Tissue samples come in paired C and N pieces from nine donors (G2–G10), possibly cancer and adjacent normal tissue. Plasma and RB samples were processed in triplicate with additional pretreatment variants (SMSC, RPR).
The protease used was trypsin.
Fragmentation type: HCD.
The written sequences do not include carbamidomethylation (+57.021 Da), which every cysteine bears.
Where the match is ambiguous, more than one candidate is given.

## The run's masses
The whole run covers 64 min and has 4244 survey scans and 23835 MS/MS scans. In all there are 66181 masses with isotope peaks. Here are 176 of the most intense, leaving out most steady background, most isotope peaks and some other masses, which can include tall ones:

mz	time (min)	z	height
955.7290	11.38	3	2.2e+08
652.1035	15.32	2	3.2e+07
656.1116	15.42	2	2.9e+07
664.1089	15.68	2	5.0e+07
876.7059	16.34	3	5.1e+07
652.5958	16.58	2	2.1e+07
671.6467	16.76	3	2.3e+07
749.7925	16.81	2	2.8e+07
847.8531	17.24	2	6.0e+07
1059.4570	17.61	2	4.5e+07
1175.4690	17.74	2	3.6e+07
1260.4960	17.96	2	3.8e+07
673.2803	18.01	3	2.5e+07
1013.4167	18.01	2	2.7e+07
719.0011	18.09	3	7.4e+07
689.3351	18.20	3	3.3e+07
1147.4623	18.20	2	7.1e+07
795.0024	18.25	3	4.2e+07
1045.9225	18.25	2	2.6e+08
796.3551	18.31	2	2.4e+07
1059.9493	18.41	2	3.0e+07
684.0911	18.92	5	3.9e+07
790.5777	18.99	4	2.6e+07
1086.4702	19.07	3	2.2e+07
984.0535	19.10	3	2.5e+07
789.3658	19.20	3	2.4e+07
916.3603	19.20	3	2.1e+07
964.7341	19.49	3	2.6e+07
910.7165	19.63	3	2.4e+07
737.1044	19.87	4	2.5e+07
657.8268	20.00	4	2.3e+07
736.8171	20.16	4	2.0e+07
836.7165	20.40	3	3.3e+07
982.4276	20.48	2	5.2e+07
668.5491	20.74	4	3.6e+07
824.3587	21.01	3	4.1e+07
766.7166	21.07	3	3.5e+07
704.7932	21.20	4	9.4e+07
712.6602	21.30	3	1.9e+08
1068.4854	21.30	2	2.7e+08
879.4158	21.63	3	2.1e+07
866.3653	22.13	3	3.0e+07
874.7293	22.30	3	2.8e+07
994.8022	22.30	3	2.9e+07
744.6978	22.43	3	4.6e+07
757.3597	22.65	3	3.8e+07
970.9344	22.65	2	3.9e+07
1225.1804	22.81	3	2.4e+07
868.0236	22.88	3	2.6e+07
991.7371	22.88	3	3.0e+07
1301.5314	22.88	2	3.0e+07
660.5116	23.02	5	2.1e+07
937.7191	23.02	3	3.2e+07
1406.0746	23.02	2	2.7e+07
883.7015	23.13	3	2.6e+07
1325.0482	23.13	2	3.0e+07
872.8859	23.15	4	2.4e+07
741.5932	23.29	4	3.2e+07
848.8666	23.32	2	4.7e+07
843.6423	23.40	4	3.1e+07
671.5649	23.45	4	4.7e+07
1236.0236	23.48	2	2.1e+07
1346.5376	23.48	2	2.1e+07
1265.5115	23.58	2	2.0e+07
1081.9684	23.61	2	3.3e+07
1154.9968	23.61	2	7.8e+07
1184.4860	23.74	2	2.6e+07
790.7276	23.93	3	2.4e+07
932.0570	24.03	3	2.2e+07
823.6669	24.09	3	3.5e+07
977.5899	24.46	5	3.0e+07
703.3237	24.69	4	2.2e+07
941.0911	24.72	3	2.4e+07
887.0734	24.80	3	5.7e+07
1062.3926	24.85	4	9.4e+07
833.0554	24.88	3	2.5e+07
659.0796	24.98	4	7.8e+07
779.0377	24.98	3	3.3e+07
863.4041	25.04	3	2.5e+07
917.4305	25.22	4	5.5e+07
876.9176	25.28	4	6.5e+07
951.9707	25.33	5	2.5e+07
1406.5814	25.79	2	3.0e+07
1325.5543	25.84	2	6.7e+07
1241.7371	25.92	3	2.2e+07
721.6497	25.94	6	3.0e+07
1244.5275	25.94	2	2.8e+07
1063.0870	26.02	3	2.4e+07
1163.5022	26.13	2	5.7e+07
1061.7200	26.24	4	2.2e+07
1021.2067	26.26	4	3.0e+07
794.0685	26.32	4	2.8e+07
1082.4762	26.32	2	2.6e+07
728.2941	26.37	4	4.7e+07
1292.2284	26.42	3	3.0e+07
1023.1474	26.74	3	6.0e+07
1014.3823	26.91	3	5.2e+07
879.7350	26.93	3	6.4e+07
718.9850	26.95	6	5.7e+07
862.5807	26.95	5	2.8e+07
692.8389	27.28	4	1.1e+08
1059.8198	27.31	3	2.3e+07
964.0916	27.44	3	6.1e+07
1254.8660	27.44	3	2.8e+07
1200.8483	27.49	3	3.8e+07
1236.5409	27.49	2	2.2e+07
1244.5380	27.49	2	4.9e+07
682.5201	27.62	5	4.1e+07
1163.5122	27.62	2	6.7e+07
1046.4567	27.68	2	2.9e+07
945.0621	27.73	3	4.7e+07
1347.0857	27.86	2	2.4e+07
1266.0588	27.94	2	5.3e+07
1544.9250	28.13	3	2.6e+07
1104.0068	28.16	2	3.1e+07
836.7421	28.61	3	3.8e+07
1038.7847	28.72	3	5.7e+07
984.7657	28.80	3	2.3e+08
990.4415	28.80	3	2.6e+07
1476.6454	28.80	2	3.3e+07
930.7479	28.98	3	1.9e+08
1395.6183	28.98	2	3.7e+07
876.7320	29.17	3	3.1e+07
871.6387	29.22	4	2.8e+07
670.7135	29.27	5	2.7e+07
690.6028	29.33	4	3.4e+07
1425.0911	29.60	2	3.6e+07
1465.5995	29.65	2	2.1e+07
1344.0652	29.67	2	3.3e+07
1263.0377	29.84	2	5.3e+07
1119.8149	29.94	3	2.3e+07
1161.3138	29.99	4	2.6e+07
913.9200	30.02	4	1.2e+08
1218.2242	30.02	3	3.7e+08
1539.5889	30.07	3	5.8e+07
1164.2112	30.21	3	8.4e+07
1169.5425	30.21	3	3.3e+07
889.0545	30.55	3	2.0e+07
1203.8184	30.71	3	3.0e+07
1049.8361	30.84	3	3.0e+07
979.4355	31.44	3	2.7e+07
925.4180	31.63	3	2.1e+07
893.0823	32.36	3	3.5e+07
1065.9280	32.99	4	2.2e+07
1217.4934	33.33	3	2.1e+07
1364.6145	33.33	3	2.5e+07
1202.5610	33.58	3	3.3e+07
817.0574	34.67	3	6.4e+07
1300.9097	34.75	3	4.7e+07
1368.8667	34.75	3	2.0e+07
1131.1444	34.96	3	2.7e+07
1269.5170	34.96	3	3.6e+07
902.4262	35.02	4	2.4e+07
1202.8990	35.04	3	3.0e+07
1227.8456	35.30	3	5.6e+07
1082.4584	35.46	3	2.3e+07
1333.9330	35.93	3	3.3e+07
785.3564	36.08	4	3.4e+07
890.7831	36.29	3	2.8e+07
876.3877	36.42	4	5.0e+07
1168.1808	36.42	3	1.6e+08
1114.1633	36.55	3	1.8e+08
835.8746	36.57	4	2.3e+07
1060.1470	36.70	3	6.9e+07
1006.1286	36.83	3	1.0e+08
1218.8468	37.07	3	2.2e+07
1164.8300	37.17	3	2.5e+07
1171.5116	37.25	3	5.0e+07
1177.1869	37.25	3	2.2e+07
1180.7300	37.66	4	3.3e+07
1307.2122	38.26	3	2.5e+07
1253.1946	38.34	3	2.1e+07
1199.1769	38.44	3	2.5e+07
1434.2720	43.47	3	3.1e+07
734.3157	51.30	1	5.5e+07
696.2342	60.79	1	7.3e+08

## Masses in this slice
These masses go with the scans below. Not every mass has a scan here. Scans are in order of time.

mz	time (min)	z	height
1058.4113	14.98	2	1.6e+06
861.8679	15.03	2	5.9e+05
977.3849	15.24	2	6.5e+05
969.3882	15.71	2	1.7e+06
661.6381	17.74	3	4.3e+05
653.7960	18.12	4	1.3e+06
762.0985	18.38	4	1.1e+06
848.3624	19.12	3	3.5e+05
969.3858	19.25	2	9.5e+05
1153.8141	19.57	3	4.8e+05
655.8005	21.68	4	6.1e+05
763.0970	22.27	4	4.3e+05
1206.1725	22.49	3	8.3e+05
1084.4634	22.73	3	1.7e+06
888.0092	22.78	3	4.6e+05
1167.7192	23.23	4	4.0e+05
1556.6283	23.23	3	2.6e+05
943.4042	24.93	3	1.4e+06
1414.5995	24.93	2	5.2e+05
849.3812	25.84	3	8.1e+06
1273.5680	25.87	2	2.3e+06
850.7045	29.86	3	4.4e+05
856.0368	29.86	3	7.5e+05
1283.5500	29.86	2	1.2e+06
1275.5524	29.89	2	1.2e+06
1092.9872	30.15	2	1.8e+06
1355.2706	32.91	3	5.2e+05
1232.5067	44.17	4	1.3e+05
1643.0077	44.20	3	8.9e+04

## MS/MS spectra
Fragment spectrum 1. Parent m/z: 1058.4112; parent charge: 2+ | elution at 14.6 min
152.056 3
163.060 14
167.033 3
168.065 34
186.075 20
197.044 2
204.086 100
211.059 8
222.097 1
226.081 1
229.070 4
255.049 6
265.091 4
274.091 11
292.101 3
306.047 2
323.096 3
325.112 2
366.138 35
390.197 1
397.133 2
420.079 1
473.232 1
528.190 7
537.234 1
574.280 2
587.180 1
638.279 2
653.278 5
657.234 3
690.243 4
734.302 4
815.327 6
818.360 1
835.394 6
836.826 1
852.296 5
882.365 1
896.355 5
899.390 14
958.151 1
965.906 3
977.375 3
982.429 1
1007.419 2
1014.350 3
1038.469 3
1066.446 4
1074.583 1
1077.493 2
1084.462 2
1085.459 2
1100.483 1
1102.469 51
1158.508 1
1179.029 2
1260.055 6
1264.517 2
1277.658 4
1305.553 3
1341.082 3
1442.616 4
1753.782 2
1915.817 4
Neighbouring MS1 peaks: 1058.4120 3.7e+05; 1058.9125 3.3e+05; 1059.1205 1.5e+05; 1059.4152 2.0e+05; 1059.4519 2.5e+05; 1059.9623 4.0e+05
Interpretation: NFTM[+15.9949]NEK with an N-glycan of about 1216 Da, composition not settled, probable
Fragment annotation: 204.086: HexNAc oxonium | 1102.469: Y1 | 366.138: HexHexNAc oxonium | 168.065: HexNAc-2H2O oxonium | 186.075: HexNAc-H2O oxonium | 899.390: Y0 | 528.190: Hex2HexNAc oxonium | 815.327: Y4(2+) | 653.278: Y2(2+) | 896.355: Y5(2+) | 734.302: Y3(2+) | 1305.553: Y2 | 638.279: y5 | 574.280: y5-CH4SO | 390.197: y3 | 537.234: y4 | 473.232: y4-CH4SO

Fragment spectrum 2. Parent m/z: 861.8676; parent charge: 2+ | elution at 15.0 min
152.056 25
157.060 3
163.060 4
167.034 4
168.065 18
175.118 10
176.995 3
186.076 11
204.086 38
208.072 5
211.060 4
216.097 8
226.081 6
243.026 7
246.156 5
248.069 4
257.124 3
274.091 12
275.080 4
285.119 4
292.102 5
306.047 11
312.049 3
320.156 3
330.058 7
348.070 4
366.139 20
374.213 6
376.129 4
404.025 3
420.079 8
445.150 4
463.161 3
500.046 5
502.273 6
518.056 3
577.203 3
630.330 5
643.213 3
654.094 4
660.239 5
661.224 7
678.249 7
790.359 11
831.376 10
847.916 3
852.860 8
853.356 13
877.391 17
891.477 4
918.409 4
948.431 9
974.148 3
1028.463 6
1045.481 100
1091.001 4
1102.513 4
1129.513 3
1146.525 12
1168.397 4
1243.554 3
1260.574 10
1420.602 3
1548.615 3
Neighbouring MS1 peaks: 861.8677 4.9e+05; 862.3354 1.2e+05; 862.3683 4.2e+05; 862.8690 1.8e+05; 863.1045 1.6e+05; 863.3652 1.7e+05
Interpretation: AGSSCNTPASCQQQAR, confident
Fragment annotation: 1045.481: y9 | 877.391: y7 | 853.356: precursor-NH3(2+) | 1146.525: y10 | 790.359: y6 | 1260.574: y11 | 175.118: y1 | 948.431: y8 | 216.097: b3 | 852.860: precursor-H2O(2+) | 678.249: b7 | 661.224: b7-NH3 | 374.213: y3 | 502.273: y4 | 1028.463: y9-NH3 | 660.239: b7-H2O | 246.156: y2 | 630.330: y5 | 445.150: b5-H2O | 275.080: internal CN | 285.119: b4-H2O | 248.069: internal SC | 376.129: internal CNT | 257.124: internal QQ | 577.203: b6 | 1243.554: y11-NH3 | 1129.513: y10-NH3 | 463.161: b5 | 1420.602: y12 | 1548.615: b15

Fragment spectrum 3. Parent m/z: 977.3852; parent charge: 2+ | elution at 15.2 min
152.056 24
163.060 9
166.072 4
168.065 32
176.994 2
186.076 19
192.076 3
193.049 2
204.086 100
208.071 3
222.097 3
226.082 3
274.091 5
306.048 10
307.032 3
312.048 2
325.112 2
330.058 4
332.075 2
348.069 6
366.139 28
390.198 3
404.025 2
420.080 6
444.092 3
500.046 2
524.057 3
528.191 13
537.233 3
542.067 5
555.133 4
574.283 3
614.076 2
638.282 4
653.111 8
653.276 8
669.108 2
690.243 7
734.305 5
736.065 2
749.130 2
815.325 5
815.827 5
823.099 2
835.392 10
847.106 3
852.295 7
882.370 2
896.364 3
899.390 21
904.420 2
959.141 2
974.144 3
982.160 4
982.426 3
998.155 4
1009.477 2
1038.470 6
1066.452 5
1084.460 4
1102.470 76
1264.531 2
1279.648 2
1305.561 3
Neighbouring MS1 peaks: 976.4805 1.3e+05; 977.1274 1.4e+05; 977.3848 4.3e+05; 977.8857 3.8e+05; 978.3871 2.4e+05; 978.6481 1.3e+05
Interpretation: NFTM[+15.9949]NEK plus an N-glycan near 1054 Da; its composition is open, probable
Fragment annotation: 204.086: HexNAc oxonium | 1102.470: Y1 | 168.065: HexNAc-2H2O oxonium | 366.139: HexHexNAc oxonium | 899.390: Y0 | 186.076: HexNAc-H2O oxonium | 528.191: Hex2HexNAc oxonium | 653.276: Y2(2+) | 815.827: Y4(2+) iso1 | 734.305: Y3(2+) | 815.325: Y4(2+) | 638.282: y5 | 896.364: Y5(2+) | 574.283: y5-CH4SO | 1305.561: Y2 | 390.198: y3 | 537.233: y4

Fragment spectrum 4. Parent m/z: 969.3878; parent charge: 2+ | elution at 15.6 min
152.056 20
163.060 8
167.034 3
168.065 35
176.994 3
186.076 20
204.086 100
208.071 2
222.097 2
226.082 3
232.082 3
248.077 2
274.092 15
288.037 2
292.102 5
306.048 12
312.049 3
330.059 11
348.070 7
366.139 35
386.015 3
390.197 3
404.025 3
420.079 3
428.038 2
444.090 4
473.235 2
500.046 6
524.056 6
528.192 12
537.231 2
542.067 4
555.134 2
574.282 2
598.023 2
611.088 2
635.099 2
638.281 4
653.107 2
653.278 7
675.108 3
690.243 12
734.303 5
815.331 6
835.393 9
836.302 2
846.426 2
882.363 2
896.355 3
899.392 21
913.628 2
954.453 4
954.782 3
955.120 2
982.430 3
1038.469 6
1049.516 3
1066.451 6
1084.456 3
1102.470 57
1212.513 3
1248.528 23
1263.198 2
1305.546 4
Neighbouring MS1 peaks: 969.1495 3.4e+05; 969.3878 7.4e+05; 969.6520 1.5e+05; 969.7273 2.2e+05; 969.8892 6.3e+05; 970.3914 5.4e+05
Interpretation: NFTM[+15.9949]NEK with an N-glycan of about 1038 Da, composition not settled, probable
Fragment annotation: 204.086: HexNAc oxonium | 1102.470: Y1 | 366.139: HexHexNAc oxonium | 168.065: HexNAc-2H2O oxonium | 1248.528: Y1+Fuc | 899.392: Y0 | 186.076: HexNAc-H2O oxonium | 528.192: Hex2HexNAc oxonium | 653.278: Y2(2+) | 815.331: Y4(2+) | 734.303: Y3(2+) | 1305.546: Y2 | 638.281: y5 | 896.355: Y5(2+) | 390.197: y3 | 537.231: y4 | 473.235: y4-CH4SO | 574.282: y5-CH4SO

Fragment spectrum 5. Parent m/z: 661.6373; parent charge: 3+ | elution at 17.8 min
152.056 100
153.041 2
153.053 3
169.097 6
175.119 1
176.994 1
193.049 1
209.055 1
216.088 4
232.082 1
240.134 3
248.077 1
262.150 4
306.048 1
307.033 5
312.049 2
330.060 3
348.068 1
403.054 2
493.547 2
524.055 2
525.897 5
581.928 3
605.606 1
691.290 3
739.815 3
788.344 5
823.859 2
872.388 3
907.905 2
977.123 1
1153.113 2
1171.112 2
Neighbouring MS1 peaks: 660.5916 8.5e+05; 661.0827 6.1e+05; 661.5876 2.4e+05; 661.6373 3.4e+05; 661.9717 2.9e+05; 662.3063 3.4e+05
Interpretation: APAPAPPPSGSTSCGDRDSR, probable
Fragment annotation: 169.097: b2 | 788.344: y15(2+) | 262.150: y2 | 872.388: y17(2+) | 581.928: y17(3+) | 739.815: y14(2+) | 240.134: b3 | 691.290: y13(2+) | 907.905: y18(2+) | 823.859: y16(2+) | 605.606: y18(3+) | 175.119: y1

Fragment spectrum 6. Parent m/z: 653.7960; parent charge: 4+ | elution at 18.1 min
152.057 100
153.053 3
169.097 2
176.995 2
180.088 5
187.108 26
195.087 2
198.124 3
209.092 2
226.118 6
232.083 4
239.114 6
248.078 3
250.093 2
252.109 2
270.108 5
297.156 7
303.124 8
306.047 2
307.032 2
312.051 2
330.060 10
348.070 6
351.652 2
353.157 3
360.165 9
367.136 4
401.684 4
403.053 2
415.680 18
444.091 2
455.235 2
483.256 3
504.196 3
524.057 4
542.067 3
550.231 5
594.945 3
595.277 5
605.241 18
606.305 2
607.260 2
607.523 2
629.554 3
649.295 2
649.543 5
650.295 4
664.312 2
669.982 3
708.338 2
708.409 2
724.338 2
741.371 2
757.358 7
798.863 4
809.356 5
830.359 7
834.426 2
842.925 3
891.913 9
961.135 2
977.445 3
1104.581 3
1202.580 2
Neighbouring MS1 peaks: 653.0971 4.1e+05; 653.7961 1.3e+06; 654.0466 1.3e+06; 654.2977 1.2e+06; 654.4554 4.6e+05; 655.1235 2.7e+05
Interpretation: THNHDPQPGDPNSRPSS[+79.9663]PKPAQPA, likely; else THNHDPQPGDPNSRPS[+79.9663]SPKPAQPA, unlikely; else THNHDPQPGDPNS[+79.9663]RPSSPKPAQPA, unlikely
Fragment annotation (first sequence): 187.108: y2 | 605.241: b5 | 415.680: b7(2+) | 891.913: y17(2+) | 303.124: b5(2+) | 757.358: y14(2+) | 830.359: b7 | 297.156: y3-H2O | 239.114: b2 | 270.108: internal PGD | 595.277: y17(3+) iso1 | 809.356: b22(3+) | 649.543: precursor-NH3(4+) | 550.231: b10(2+) | 367.136: internal NHD | 669.982: y19(3+) | 504.196: internal HNHD | 353.157: b3 | 594.945: y17(3+) | 483.256: y5 | 842.925: y17-H3PO4(2+) | 649.295: precursor-H2O(4+) | 708.409: y7 | 351.652: b6(2+) | 455.235: internal PNSR | 169.097: y2-H2O

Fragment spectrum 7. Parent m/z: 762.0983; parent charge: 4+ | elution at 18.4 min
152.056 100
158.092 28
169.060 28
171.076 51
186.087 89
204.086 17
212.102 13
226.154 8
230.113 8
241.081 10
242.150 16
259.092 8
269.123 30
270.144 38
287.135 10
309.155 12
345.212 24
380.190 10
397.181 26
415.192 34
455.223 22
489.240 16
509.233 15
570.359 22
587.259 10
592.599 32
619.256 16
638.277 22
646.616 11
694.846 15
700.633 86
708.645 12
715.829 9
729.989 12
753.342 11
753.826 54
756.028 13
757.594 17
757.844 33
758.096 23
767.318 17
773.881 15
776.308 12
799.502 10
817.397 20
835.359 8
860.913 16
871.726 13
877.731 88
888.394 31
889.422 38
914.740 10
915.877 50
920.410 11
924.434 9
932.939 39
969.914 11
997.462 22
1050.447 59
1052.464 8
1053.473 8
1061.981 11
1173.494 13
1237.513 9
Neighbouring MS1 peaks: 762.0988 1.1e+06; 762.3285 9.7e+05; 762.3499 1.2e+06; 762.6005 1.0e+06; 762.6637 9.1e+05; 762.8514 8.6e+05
Interpretation: NATQPPNAEEESGSSSASEEEDTKPKPTK, confident
Fragment annotation: 186.087: b2 | 877.731: y25(3+) | 932.939: y18(2+) | 889.422: y17(2+) | 415.192: b4 | 757.844: precursor-NH3(4+) | 269.123: b3-H2O | 169.060: b2-NH3 | 158.092: a2 | 397.181: b4-H2O | 345.212: y3 | 758.096: precursor-NH3(4+) iso1 | 570.359: y5 | 997.462: y19(2+) | 638.277: internal PPNAEE | 817.397: y15(2+) | 757.594: precursor-H2O(4+) | 860.913: y16(2+) | 509.233: internal PPNAE | 773.881: y14(2+) | 694.846: y12(2+) | 212.102: internal PN | 309.155: internal PPN | 1061.981: y20(2+) | 920.410: y26(3+) | 287.135: b3 | 799.502: y7 | 241.081: internal EE-H2O | 380.190: internal PPNA | 715.829: y27(4+) | 924.434: y18-NH3(2+) | 226.154: internal KP | 230.113: internal TQ | 1053.473: y20-NH3(2+) | 259.092: internal EE | 1052.464: b10

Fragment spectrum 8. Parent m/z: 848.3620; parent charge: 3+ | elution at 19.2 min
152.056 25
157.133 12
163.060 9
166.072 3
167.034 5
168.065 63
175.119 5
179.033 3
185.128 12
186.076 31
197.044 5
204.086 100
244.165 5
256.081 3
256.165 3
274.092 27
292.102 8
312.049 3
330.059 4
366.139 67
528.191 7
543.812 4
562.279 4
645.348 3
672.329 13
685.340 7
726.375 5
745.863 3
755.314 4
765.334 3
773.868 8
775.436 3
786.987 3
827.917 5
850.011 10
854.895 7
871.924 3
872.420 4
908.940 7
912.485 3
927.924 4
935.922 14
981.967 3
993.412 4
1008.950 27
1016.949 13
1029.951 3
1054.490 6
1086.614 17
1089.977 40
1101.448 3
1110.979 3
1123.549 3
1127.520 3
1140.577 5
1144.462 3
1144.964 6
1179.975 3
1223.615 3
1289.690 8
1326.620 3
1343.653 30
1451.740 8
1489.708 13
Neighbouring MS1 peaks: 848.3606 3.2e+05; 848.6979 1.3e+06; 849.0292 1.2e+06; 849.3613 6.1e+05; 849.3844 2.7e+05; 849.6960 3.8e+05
Interpretation: no confident match

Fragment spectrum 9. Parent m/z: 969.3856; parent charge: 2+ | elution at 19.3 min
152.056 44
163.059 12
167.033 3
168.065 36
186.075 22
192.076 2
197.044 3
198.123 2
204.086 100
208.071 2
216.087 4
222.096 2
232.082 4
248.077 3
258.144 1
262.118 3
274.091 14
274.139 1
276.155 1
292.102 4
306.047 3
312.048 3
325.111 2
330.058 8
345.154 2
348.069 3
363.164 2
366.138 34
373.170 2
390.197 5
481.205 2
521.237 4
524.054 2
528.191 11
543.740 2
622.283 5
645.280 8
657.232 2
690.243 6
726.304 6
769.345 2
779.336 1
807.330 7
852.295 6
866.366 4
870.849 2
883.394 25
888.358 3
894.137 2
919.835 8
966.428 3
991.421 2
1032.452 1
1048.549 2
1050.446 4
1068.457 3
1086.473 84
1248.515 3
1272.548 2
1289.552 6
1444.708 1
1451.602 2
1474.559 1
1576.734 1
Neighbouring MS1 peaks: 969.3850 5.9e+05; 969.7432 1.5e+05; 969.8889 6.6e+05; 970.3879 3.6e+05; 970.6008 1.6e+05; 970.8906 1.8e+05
Interpretation: NFTMNEK plus an N-glycan near 1054 Da; its composition is open, probable
Fragment annotation: 204.086: HexNAc oxonium | 1086.473: Y1 | 168.065: HexNAc-2H2O oxonium | 366.138: HexHexNAc oxonium | 883.394: Y0 | 186.075: HexNAc-H2O oxonium | 528.191: Hex2HexNAc oxonium | 645.280: Y2(2+) | 807.330: Y4(2+) | 726.304: Y3(2+) | 1289.552: Y2 | 390.197: y3 | 622.283: y5 | 521.237: y4 | 888.358: Y5(2+) | 262.118: b2 | 769.345: y6 | 345.154: b3-H2O | 1451.602: Y3 | 543.740: Y1(2+) | 363.164: b3 | 373.170: y3-NH3 | 276.155: y2 | 258.144: y2-H2O

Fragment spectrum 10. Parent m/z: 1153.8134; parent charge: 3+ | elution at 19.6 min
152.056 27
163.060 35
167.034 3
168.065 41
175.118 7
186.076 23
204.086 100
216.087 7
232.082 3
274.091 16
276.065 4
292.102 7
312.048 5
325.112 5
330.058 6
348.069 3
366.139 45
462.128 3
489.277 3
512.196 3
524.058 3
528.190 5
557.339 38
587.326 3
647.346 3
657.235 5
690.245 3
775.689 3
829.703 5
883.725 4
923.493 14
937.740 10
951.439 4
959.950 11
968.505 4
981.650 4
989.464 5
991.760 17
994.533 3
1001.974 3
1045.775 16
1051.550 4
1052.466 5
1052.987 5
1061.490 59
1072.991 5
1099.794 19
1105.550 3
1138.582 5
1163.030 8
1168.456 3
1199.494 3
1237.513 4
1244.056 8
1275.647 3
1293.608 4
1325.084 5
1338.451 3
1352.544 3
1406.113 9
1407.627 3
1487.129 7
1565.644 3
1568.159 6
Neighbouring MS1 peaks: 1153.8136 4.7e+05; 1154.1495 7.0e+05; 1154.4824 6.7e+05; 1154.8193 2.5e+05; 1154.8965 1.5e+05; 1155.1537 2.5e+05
Interpretation: GSPGNGSSHSGAPGPDPTLAR, glycosylated (about 1541 Da of glycan, composition uncertain), probable
Fragment annotation: 204.086: HexNAc oxonium | 1061.490: Y1(2+) | 366.139: HexHexNAc oxonium | 168.065: HexNAc-2H2O oxonium | 557.339: y5 | 186.076: HexNAc-H2O oxonium | 923.493: y9 | 959.950: Y0(2+) | 937.740: Y5(3+) | 1406.113: Y5(2+) | 1163.030: Y2(2+) | 1244.056: Y3(2+) | 175.118: y1 | 528.190: Hex2HexNAc oxonium | 1325.084: Y4(2+) | 1138.582: y12 | 829.703: Y3(3+) | 883.725: Y4(3+) | 1051.550: y11 | 775.689: Y2(3+) | 994.533: y10 | 1275.647: y13

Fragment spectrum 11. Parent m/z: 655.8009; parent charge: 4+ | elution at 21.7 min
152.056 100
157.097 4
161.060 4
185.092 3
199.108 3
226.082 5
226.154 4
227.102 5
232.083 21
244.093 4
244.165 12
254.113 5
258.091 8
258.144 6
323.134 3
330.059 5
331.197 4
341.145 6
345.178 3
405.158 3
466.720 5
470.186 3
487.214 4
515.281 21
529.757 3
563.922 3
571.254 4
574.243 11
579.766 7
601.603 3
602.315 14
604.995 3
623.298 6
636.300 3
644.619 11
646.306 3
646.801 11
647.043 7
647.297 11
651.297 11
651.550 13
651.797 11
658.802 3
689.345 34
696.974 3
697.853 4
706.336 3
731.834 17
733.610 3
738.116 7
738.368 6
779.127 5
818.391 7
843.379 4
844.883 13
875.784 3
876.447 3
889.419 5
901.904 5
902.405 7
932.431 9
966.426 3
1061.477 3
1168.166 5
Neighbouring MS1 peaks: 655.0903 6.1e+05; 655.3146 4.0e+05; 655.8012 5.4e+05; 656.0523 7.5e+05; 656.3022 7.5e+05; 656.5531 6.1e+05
Interpretation: NDKESPTASKPCFPENESSPSSPK, confident
Fragment annotation: 689.345: y7 | 515.281: y5 | 731.834: b13(2+) | 602.315: y6 | 651.550: precursor-NH3(4+) | 844.883: b15(2+) | 244.165: y2 | 644.619: b17(3+) | 651.797: precursor-NH3(4+) iso1 | 574.243: b5 | 651.297: precursor-H2O(4+) | 932.431: y9 | 258.091: internal PC | 818.391: y8 | 902.405: b16(2+) iso1 | 579.766: y11(2+) | 341.145: b3-NH3 | 258.144: y5(2+) | 901.904: b16(2+) | 226.082: internal EN-H2O | 227.102: internal PE | 466.720: y9(2+) | 571.254: y11-NH3(2+) | 244.093: internal EN | 157.097: y3-H2O(2+) | 487.214: b4 | 843.379: b8 | 331.197: y3 | 226.154: y2-H2O | 345.178: y7(2+) | 529.757: b10(2+) | 470.186: b4-NH3 | 966.426: b17(2+) | 601.603: b16(3+) | 185.092: internal SP | 199.108: internal PT | 405.158: internal PCF | 1061.477: y10

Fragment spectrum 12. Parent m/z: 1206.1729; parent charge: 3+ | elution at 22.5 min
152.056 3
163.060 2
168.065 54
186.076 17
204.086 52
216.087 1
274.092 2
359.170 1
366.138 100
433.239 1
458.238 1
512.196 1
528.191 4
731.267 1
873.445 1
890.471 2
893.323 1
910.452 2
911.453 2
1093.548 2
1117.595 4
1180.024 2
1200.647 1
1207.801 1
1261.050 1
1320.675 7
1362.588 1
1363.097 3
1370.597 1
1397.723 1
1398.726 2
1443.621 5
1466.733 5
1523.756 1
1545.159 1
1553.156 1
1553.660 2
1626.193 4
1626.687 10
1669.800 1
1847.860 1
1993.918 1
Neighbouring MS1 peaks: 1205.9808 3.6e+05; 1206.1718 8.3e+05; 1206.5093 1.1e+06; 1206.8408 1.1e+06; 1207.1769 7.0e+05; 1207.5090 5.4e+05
Interpretation: VQPFN[+2498.9039]VTQGK, probable
Fragment annotation: 366.138: HexHexNAc oxonium | 168.065: HexNAc-2H2O oxonium | 204.086: HexNAc oxonium | 186.076: HexNAc-H2O oxonium | 1320.675: Y1 | 1466.733: Y1+Fuc | 1117.595: Y0 | 528.191: Hex2HexNAc oxonium | 890.471: y8 | 1847.860: Y4 | 873.445: y8-NH3 | 1523.756: Y2 | 512.196: HexHexNAcFuc oxonium | 433.239: y4 | 458.238: internal PFNV | 1669.800: Y2+Fuc | 359.170: internal PFN

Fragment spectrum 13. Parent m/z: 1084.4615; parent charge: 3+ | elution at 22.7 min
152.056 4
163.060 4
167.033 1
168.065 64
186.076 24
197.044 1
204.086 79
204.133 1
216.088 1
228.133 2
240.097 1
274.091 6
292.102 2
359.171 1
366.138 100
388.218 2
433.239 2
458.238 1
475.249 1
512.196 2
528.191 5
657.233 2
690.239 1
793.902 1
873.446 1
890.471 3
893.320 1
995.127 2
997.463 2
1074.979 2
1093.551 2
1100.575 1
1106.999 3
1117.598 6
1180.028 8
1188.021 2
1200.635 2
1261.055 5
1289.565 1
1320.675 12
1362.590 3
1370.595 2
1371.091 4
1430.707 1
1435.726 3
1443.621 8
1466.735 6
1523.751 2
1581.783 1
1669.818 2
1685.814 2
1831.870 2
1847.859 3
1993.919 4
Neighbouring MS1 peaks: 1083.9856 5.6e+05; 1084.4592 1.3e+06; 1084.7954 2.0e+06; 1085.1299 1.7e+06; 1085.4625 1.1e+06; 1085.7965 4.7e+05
Interpretation: VQPFNVTQGK with an N-glycan of about 2134 Da, composition not settled, probable
Fragment annotation: 366.138: HexHexNAc oxonium | 204.086: HexNAc oxonium | 168.065: HexNAc-2H2O oxonium | 186.076: HexNAc-H2O oxonium | 1320.675: Y1 | 1466.735: Y1+Fuc | 1117.598: Y0 | 528.191: Hex2HexNAc oxonium | 1847.859: Y4 | 890.471: y8 | 1685.814: Y3 | 1523.751: Y2 | 512.196: HexHexNAcFuc oxonium | 433.239: y4 | 228.133: b2 | 1669.818: Y2+Fuc | 873.446: y8-NH3 | 204.133: y2 | 458.238: internal PFNV | 359.171: internal PFN

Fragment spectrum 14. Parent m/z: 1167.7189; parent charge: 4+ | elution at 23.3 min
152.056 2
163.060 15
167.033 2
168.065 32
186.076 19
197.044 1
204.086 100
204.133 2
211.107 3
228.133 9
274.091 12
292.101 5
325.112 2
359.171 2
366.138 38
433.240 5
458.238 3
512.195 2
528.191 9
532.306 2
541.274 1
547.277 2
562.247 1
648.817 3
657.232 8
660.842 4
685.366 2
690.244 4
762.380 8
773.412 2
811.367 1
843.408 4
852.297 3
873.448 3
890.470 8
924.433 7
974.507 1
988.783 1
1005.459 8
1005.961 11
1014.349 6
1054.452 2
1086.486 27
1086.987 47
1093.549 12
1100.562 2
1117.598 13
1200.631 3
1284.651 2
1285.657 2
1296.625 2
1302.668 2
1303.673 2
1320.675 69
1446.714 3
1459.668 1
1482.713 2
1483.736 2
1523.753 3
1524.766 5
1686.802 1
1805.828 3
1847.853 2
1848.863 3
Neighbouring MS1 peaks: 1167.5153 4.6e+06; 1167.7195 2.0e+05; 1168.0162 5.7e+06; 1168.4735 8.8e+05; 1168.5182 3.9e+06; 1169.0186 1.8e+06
Interpretation: VQPFNVTQGK plus an N-glycan near 3550 Da; its composition is open, probable
Fragment annotation: 204.086: HexNAc oxonium | 1320.675: Y1 | 366.138: HexHexNAc oxonium | 168.065: HexNAc-2H2O oxonium | 186.076: HexNAc-H2O oxonium | 1117.598: Y0 | 274.091: NeuAc-H2O oxonium | 1005.961: Y5(2+) iso1 | 528.191: Hex2HexNAc oxonium | 228.133: b2 | 1005.459: Y5(2+) | 762.380: Y2(2+) | 890.470: y8 | 657.232: HexHexNAcNeuAc oxonium | 924.433: Y4(2+) | 292.101: NeuAc oxonium | 1524.766: Y2 iso1 | 433.240: y4 | 660.842: Y1(2+) | 843.408: Y3(2+) | 1523.753: Y2 | 873.448: y8-NH3 | 211.107: b2-NH3 | 1848.863: Y4 iso1 | 458.238: internal PFNV | 685.366: b6 | 1847.853: Y4 | 204.133: y2 | 359.171: internal PFN | 532.306: y5

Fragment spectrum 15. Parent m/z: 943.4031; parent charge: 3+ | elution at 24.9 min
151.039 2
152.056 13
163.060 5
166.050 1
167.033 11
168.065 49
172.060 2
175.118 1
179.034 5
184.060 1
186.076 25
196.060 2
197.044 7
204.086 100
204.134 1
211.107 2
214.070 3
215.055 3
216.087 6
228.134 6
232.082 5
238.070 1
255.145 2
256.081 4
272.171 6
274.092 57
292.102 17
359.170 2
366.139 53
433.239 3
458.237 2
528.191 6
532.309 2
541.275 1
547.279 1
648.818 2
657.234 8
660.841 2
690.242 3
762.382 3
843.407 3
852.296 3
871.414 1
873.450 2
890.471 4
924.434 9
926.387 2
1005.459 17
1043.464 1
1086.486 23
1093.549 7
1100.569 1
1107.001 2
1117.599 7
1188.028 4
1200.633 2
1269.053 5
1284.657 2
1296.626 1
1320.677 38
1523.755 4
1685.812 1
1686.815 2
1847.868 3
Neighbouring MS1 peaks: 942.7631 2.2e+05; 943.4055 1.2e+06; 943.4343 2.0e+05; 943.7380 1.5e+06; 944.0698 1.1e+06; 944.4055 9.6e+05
Interpretation: VQPFN[+1710.5977]VTQGK, probable
Fragment annotation: 204.086: HexNAc oxonium | 274.092: NeuAc-H2O oxonium | 366.139: HexHexNAc oxonium | 168.065: HexNAc-2H2O oxonium | 1320.677: Y1 | 186.076: HexNAc-H2O oxonium | 1005.459: Y5(2+) | 292.102: NeuAc oxonium | 924.434: Y4(2+) | 657.234: HexHexNAcNeuAc oxonium | 1117.599: Y0 | 228.134: b2 | 528.191: Hex2HexNAc oxonium | 890.471: y8 | 1523.755: Y2 | 762.382: Y2(2+) | 1847.868: Y4 | 433.239: y4 | 843.407: Y3(2+) | 458.237: internal PFNV | 532.309: y5 | 359.170: internal PFN | 873.450: y8-NH3 | 211.107: b2-NH3 | 1686.815: Y3 iso1 | 660.841: Y1(2+) | 1685.812: Y3 | 204.134: y2

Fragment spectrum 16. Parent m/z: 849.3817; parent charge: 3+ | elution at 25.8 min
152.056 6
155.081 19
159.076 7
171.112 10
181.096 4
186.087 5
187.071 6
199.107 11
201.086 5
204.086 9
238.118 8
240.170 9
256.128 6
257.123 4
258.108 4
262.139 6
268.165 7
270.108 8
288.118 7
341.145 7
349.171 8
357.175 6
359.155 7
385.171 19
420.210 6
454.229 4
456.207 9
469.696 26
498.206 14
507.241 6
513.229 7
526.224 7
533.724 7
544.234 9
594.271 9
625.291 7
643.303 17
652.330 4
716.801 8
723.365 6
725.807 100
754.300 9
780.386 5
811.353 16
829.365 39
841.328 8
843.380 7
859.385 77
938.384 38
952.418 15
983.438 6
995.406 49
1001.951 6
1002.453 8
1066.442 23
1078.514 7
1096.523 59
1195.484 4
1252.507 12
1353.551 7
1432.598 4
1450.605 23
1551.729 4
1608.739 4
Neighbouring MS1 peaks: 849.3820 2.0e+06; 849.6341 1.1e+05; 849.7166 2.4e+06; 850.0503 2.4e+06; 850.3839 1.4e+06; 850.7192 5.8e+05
Interpretation: GTEAGQVGEPGIPTGEAGPSCSSASDK, confident
Fragment annotation: 725.807: y15(2+) | 859.385: y18(2+) | 1096.523: b12 | 995.406: y10 | 829.365: b9 | 938.384: y9 | 469.696: y9(2+) | 1450.605: y15 | 1066.442: y11 | 155.081: internal PG | 385.171: internal PTGE | 643.303: b7 | 811.353: b9-H2O | 952.418: y20(2+) | 498.206: y10(2+) | 1252.507: y13 | 199.107: internal PT | 171.112: internal GI | 456.207: internal PTGEA | 544.234: b6 | 754.300: y7 | 594.271: y6 | 1002.453: y21(2+) iso1 | 270.108: b3-H2O | 349.171: y3 | 716.801: y15-H2O(2+) | 238.118: internal PTG-H2O | 841.328: y8 | 1078.514: b12-H2O | 513.229: internal PTGEAG | 533.724: y11(2+) | 625.291: b7-H2O | 843.380: precursor-H2O(3+) | 288.118: b3 | 159.076: b2 | 1353.551: y14 | 526.224: b6-H2O | 359.155: b4 | 341.145: b4-H2O | 268.165: internal PGI | 983.438: b11 | 1001.951: y21(2+) | 420.210: y4 | 256.128: internal PTG | 507.241: y5 | 187.071: internal GE | 262.139: y2 | 186.087: internal GQ | 201.086: internal EA | 257.123: internal AGQ | 181.096: internal PT-H2O | 1551.729: b17 | 258.108: internal EAG | 1608.739: b18 | 1432.598: y15-H2O | 1195.484: y12

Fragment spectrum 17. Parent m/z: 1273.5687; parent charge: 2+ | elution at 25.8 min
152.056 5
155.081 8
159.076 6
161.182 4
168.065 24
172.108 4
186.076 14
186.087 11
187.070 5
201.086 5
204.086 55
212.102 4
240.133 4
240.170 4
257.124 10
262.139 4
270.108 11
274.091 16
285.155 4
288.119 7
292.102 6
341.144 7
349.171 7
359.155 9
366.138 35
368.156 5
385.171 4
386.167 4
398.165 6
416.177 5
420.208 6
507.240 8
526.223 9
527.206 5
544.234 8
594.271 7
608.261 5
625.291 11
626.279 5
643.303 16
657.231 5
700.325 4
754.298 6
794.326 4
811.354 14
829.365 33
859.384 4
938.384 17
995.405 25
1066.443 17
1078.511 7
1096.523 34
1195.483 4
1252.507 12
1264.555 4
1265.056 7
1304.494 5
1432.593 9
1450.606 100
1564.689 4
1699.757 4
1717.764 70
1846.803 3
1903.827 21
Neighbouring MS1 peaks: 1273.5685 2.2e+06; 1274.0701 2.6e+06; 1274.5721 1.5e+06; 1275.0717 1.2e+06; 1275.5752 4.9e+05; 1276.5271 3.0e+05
The same neutral mass as scan 16, at another charge and at about the same time. Recurring here: scan 16's y7, y9, y10, y11, y12, y13, y15 and y18(2+).
Interpretation: GTEAGQVGEPGIPTGEAGPSCSSASDK, confident
Fragment annotation: 1450.606: y15 | 1717.764: y18 | 1096.523: b12 | 829.365: b9 | 995.405: y10 | 1903.827: y20 | 938.384: y9 | 1066.443: y11 | 643.303: b7 | 811.354: b9-H2O | 1252.507: y13 | 270.108: b3-H2O | 186.087: internal GQ | 625.291: b7-H2O | 257.124: internal AGQ | 526.223: b6-H2O | 359.155: b4 | 1432.593: y15-H2O | 507.240: y5 | 544.234: b6 | 155.081: internal PG | 1265.056: precursor-NH3(2+) | 349.171: y3 | 341.144: b4-H2O | 594.271: y6 | 1078.511: b12-H2O | 288.119: b3 | 754.298: y7 | 398.165: b5-H2O | 420.208: y4 | 159.076: b2 | 527.206: b6-NH3 | 201.086: internal EA | 626.279: b7-NH3 | 187.070: internal GE | 416.177: b5 | 385.171: internal PTGE | 1699.757: y18-H2O | 386.167: internal EAGQ | 262.139: y2 | 1264.555: precursor-H2O(2+) | 700.325: b8 | 859.384: y18(2+) | 1195.483: y12 | 285.155: internal GQV | 1846.803: y19

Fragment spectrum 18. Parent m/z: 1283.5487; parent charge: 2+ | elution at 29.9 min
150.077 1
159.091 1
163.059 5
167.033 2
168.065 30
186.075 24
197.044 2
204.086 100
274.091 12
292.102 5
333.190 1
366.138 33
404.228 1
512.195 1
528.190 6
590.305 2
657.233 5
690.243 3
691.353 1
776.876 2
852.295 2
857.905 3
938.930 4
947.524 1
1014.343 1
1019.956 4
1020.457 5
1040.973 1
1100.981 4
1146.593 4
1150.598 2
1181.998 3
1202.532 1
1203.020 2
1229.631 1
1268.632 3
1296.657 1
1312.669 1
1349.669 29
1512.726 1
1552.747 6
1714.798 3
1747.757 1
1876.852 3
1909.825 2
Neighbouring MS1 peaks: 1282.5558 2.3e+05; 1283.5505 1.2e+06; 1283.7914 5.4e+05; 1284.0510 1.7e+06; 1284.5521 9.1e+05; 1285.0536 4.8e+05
Interpretation: VINETWAWK with an N-glycan of about 1419 Da, composition not settled, probable
Fragment annotation: 204.086: HexNAc oxonium | 366.138: HexHexNAc oxonium | 168.065: HexNAc-2H2O oxonium | 1349.669: Y1 | 186.075: HexNAc-H2O oxonium | 1552.747: Y2 | 528.190: Hex2HexNAc oxonium | 1020.457: Y5(2+) iso1 | 1019.956: Y5(2+) | 1146.593: Y0 | 938.930: Y4(2+) | 857.905: Y3(2+) | 1714.798: Y3 | 1876.852: Y4 | 776.876: Y2(2+) | 590.305: y4 | 404.228: y3 | 333.190: y2 | 691.353: y5 | 159.091: Imm-W

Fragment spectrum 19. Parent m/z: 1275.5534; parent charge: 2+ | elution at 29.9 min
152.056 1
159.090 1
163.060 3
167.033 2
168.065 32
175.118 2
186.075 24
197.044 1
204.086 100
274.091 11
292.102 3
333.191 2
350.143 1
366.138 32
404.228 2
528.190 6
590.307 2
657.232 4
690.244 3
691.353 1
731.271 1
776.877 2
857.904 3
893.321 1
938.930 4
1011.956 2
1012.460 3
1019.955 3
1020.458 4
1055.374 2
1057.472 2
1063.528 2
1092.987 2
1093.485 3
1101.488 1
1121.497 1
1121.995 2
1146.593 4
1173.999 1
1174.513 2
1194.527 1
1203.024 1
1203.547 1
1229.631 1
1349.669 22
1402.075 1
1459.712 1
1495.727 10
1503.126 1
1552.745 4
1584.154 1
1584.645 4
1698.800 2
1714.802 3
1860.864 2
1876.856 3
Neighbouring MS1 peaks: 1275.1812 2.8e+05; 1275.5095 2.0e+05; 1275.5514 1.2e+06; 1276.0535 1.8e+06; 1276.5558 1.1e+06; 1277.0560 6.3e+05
Interpretation: VINETWAWK carrying about 1404 Da of N-glycan of unsettled composition, probable
Fragment annotation: 204.086: HexNAc oxonium | 366.138: HexHexNAc oxonium | 168.065: HexNAc-2H2O oxonium | 186.075: HexNAc-H2O oxonium | 1349.669: Y1 | 1495.727: Y1+Fuc | 528.190: Hex2HexNAc oxonium | 938.930: Y4(2+) | 1146.593: Y0 | 1552.745: Y2 | 1020.458: Y5(2+) iso1 | 1876.856: Y4 | 1714.802: Y3 | 1019.955: Y5(2+) | 857.904: Y3(2+) | 1698.800: Y2+Fuc | 776.877: Y2(2+) | 590.307: y4 | 333.191: y2 | 404.228: y3 | 691.353: y5 | 159.090: Imm-W

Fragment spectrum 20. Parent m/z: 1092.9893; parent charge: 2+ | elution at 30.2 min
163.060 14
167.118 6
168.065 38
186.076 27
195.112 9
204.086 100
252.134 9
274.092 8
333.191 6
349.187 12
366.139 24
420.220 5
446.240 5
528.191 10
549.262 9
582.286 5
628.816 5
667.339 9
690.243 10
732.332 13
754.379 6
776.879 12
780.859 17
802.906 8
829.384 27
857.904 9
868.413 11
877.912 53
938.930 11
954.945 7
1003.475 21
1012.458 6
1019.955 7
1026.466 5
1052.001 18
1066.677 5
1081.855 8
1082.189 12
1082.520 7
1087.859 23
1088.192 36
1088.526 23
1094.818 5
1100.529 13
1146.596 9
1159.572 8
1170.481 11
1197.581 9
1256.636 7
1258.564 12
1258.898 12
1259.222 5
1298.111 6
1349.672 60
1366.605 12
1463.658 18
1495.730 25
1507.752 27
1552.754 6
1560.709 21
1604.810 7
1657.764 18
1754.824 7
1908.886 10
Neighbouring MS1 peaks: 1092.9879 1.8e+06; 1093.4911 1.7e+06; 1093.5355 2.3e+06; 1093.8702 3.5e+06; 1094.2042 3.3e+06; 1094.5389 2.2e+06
Interpretation: unknown

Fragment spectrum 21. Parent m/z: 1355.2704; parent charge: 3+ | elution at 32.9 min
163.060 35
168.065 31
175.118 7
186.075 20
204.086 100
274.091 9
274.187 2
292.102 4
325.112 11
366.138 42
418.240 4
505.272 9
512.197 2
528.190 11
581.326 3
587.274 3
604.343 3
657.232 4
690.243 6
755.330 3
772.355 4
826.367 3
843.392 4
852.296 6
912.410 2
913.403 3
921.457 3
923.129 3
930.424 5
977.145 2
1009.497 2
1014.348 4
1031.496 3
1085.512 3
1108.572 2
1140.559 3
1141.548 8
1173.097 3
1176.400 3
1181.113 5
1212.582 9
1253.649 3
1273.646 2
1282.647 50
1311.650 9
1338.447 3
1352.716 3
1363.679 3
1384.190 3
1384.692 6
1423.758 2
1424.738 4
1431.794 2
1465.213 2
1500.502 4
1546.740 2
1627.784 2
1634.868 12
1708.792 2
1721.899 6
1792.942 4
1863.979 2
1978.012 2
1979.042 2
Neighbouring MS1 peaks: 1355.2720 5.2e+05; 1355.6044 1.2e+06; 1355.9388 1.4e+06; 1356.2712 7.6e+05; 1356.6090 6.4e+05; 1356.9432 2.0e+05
Interpretation: VTNSNANAASPLIVAGYNVSGSVR carrying about 1703 Da of N-glycan of unsettled composition, probable
Fragment annotation: 204.086: HexNAc oxonium | 1282.647: Y1(2+) | 366.138: HexHexNAc oxonium | 168.065: HexNAc-2H2O oxonium | 186.075: HexNAc-H2O oxonium | 528.190: Hex2HexNAc oxonium | 505.272: y5 | 175.118: y1 | 1384.692: Y2(2+) iso1 | 930.424: b10 | 1181.113: Y0(2+) | 843.392: b9 | 418.240: y4 | 772.355: b8 | 1253.649: b13 | 923.129: Y2(3+) | 913.403: b10-NH3 | 755.330: b8-NH3 | 587.274: b6 | 826.367: b9-NH3 | 1384.190: Y2(2+) | 1352.716: b14 | 604.343: y6 | 1140.559: b12 | 1423.758: b15 | 912.410: b10-H2O | 977.145: Y3(3+) | 1431.794: y14 | 1465.213: Y3(2+) | 1009.497: y10 | 274.187: y2 | 1108.572: y11

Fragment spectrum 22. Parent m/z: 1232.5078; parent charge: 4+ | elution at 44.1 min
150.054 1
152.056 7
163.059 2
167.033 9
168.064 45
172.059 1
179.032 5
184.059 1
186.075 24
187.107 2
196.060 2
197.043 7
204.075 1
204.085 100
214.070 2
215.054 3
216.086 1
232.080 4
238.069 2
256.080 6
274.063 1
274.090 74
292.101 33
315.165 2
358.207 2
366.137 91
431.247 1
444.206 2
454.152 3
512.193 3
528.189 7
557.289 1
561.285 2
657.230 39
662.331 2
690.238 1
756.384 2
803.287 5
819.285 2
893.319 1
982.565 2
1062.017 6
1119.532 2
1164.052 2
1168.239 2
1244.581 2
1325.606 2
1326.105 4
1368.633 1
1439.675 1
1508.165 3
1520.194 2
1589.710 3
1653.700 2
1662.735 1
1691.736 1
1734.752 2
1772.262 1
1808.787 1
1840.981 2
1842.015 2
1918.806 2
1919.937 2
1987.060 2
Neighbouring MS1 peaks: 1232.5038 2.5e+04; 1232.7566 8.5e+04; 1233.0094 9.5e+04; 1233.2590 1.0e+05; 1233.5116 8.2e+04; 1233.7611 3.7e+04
Interpretation: SVQEIQATFFYFTPN[+3007.0580]K, probable
Fragment annotation: 204.085: HexNAc oxonium | 366.137: HexHexNAc oxonium | 274.090: NeuAc-H2O oxonium | 168.064: HexNAc-2H2O oxonium | 657.230: HexHexNAcNeuAc oxonium | 292.101: NeuAc oxonium | 186.075: HexNAc-H2O oxonium | 528.189: Hex2HexNAc oxonium | 1062.017: Y1(2+) | 1326.105: Y4(2+) iso1 | 512.193: HexHexNAcFuc oxonium | 187.107: b2 | 1244.581: Y3(2+) | 1919.937: Y0 | 358.207: y3 | 444.206: b4 | 1325.606: Y4(2+) | 756.384: b7 | 315.165: b3 | 557.289: b5

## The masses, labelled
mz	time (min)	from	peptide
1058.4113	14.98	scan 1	NFTM[+15.9949]NEK with an N-glycan of about 1216 Da, composition not settled
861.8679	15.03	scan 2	AGSSCNTPASCQQQAR
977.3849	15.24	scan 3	NFTM[+15.9949]NEK plus an N-glycan near 1054 Da; its composition is open
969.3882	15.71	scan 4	NFTM[+15.9949]NEK with an N-glycan of about 1038 Da, composition not settled
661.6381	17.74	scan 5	APAPAPPPSGSTSCGDRDSR
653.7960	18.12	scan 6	THNHDPQPGDPNSRPSS[+79.9663]PKPAQPA (site uncertain)
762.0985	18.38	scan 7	NATQPPNAEEESGSSSASEEEDTKPKPTK
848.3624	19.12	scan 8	unknown
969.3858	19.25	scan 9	NFTMNEK carrying about 1054 Da of N-glycan of unsettled composition
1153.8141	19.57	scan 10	GSPGNGSSHSGAPGPDPTLAR with an N-glycan of about 1541 Da, composition not settled
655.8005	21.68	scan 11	NDKESPTASKPCFPENESSPSSPK
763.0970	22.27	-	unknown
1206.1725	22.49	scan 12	VQPFN[+2498.9039]VTQGK
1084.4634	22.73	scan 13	VQPFNVTQGK carrying about 2134 Da of N-glycan of unsettled composition
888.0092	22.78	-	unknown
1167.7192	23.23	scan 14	VQPFNVTQGK carrying about 3550 Da of N-glycan of unsettled composition
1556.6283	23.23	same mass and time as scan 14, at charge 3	VQPFNVTQGK plus an N-glycan near 3550 Da; its composition is open
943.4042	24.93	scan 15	VQPFN[+1710.5977]VTQGK
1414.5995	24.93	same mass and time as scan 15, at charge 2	VQPFN[+1710.5977]VTQGK
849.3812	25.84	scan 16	GTEAGQVGEPGIPTGEAGPSCSSASDK
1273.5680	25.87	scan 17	GTEAGQVGEPGIPTGEAGPSCSSASDK
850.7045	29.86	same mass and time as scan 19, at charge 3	VINETWAWK, glycosylated (about 1404 Da of glycan, composition uncertain)
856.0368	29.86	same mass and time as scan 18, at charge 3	VINETWAWK with an N-glycan of about 1419 Da, composition not settled
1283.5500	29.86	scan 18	VINETWAWK carrying about 1419 Da of N-glycan of unsettled composition
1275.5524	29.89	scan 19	VINETWAWK, glycosylated (about 1404 Da of glycan, composition uncertain)
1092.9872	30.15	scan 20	unknown
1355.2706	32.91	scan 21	VTNSNANAASPLIVAGYNVSGSVR with an N-glycan of about 1703 Da, composition not settled
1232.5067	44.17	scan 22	SVQEIQATFFYFTPN[+3007.0580]K
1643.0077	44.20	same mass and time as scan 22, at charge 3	SVQEIQATFFYFTPN[+3007.0580]K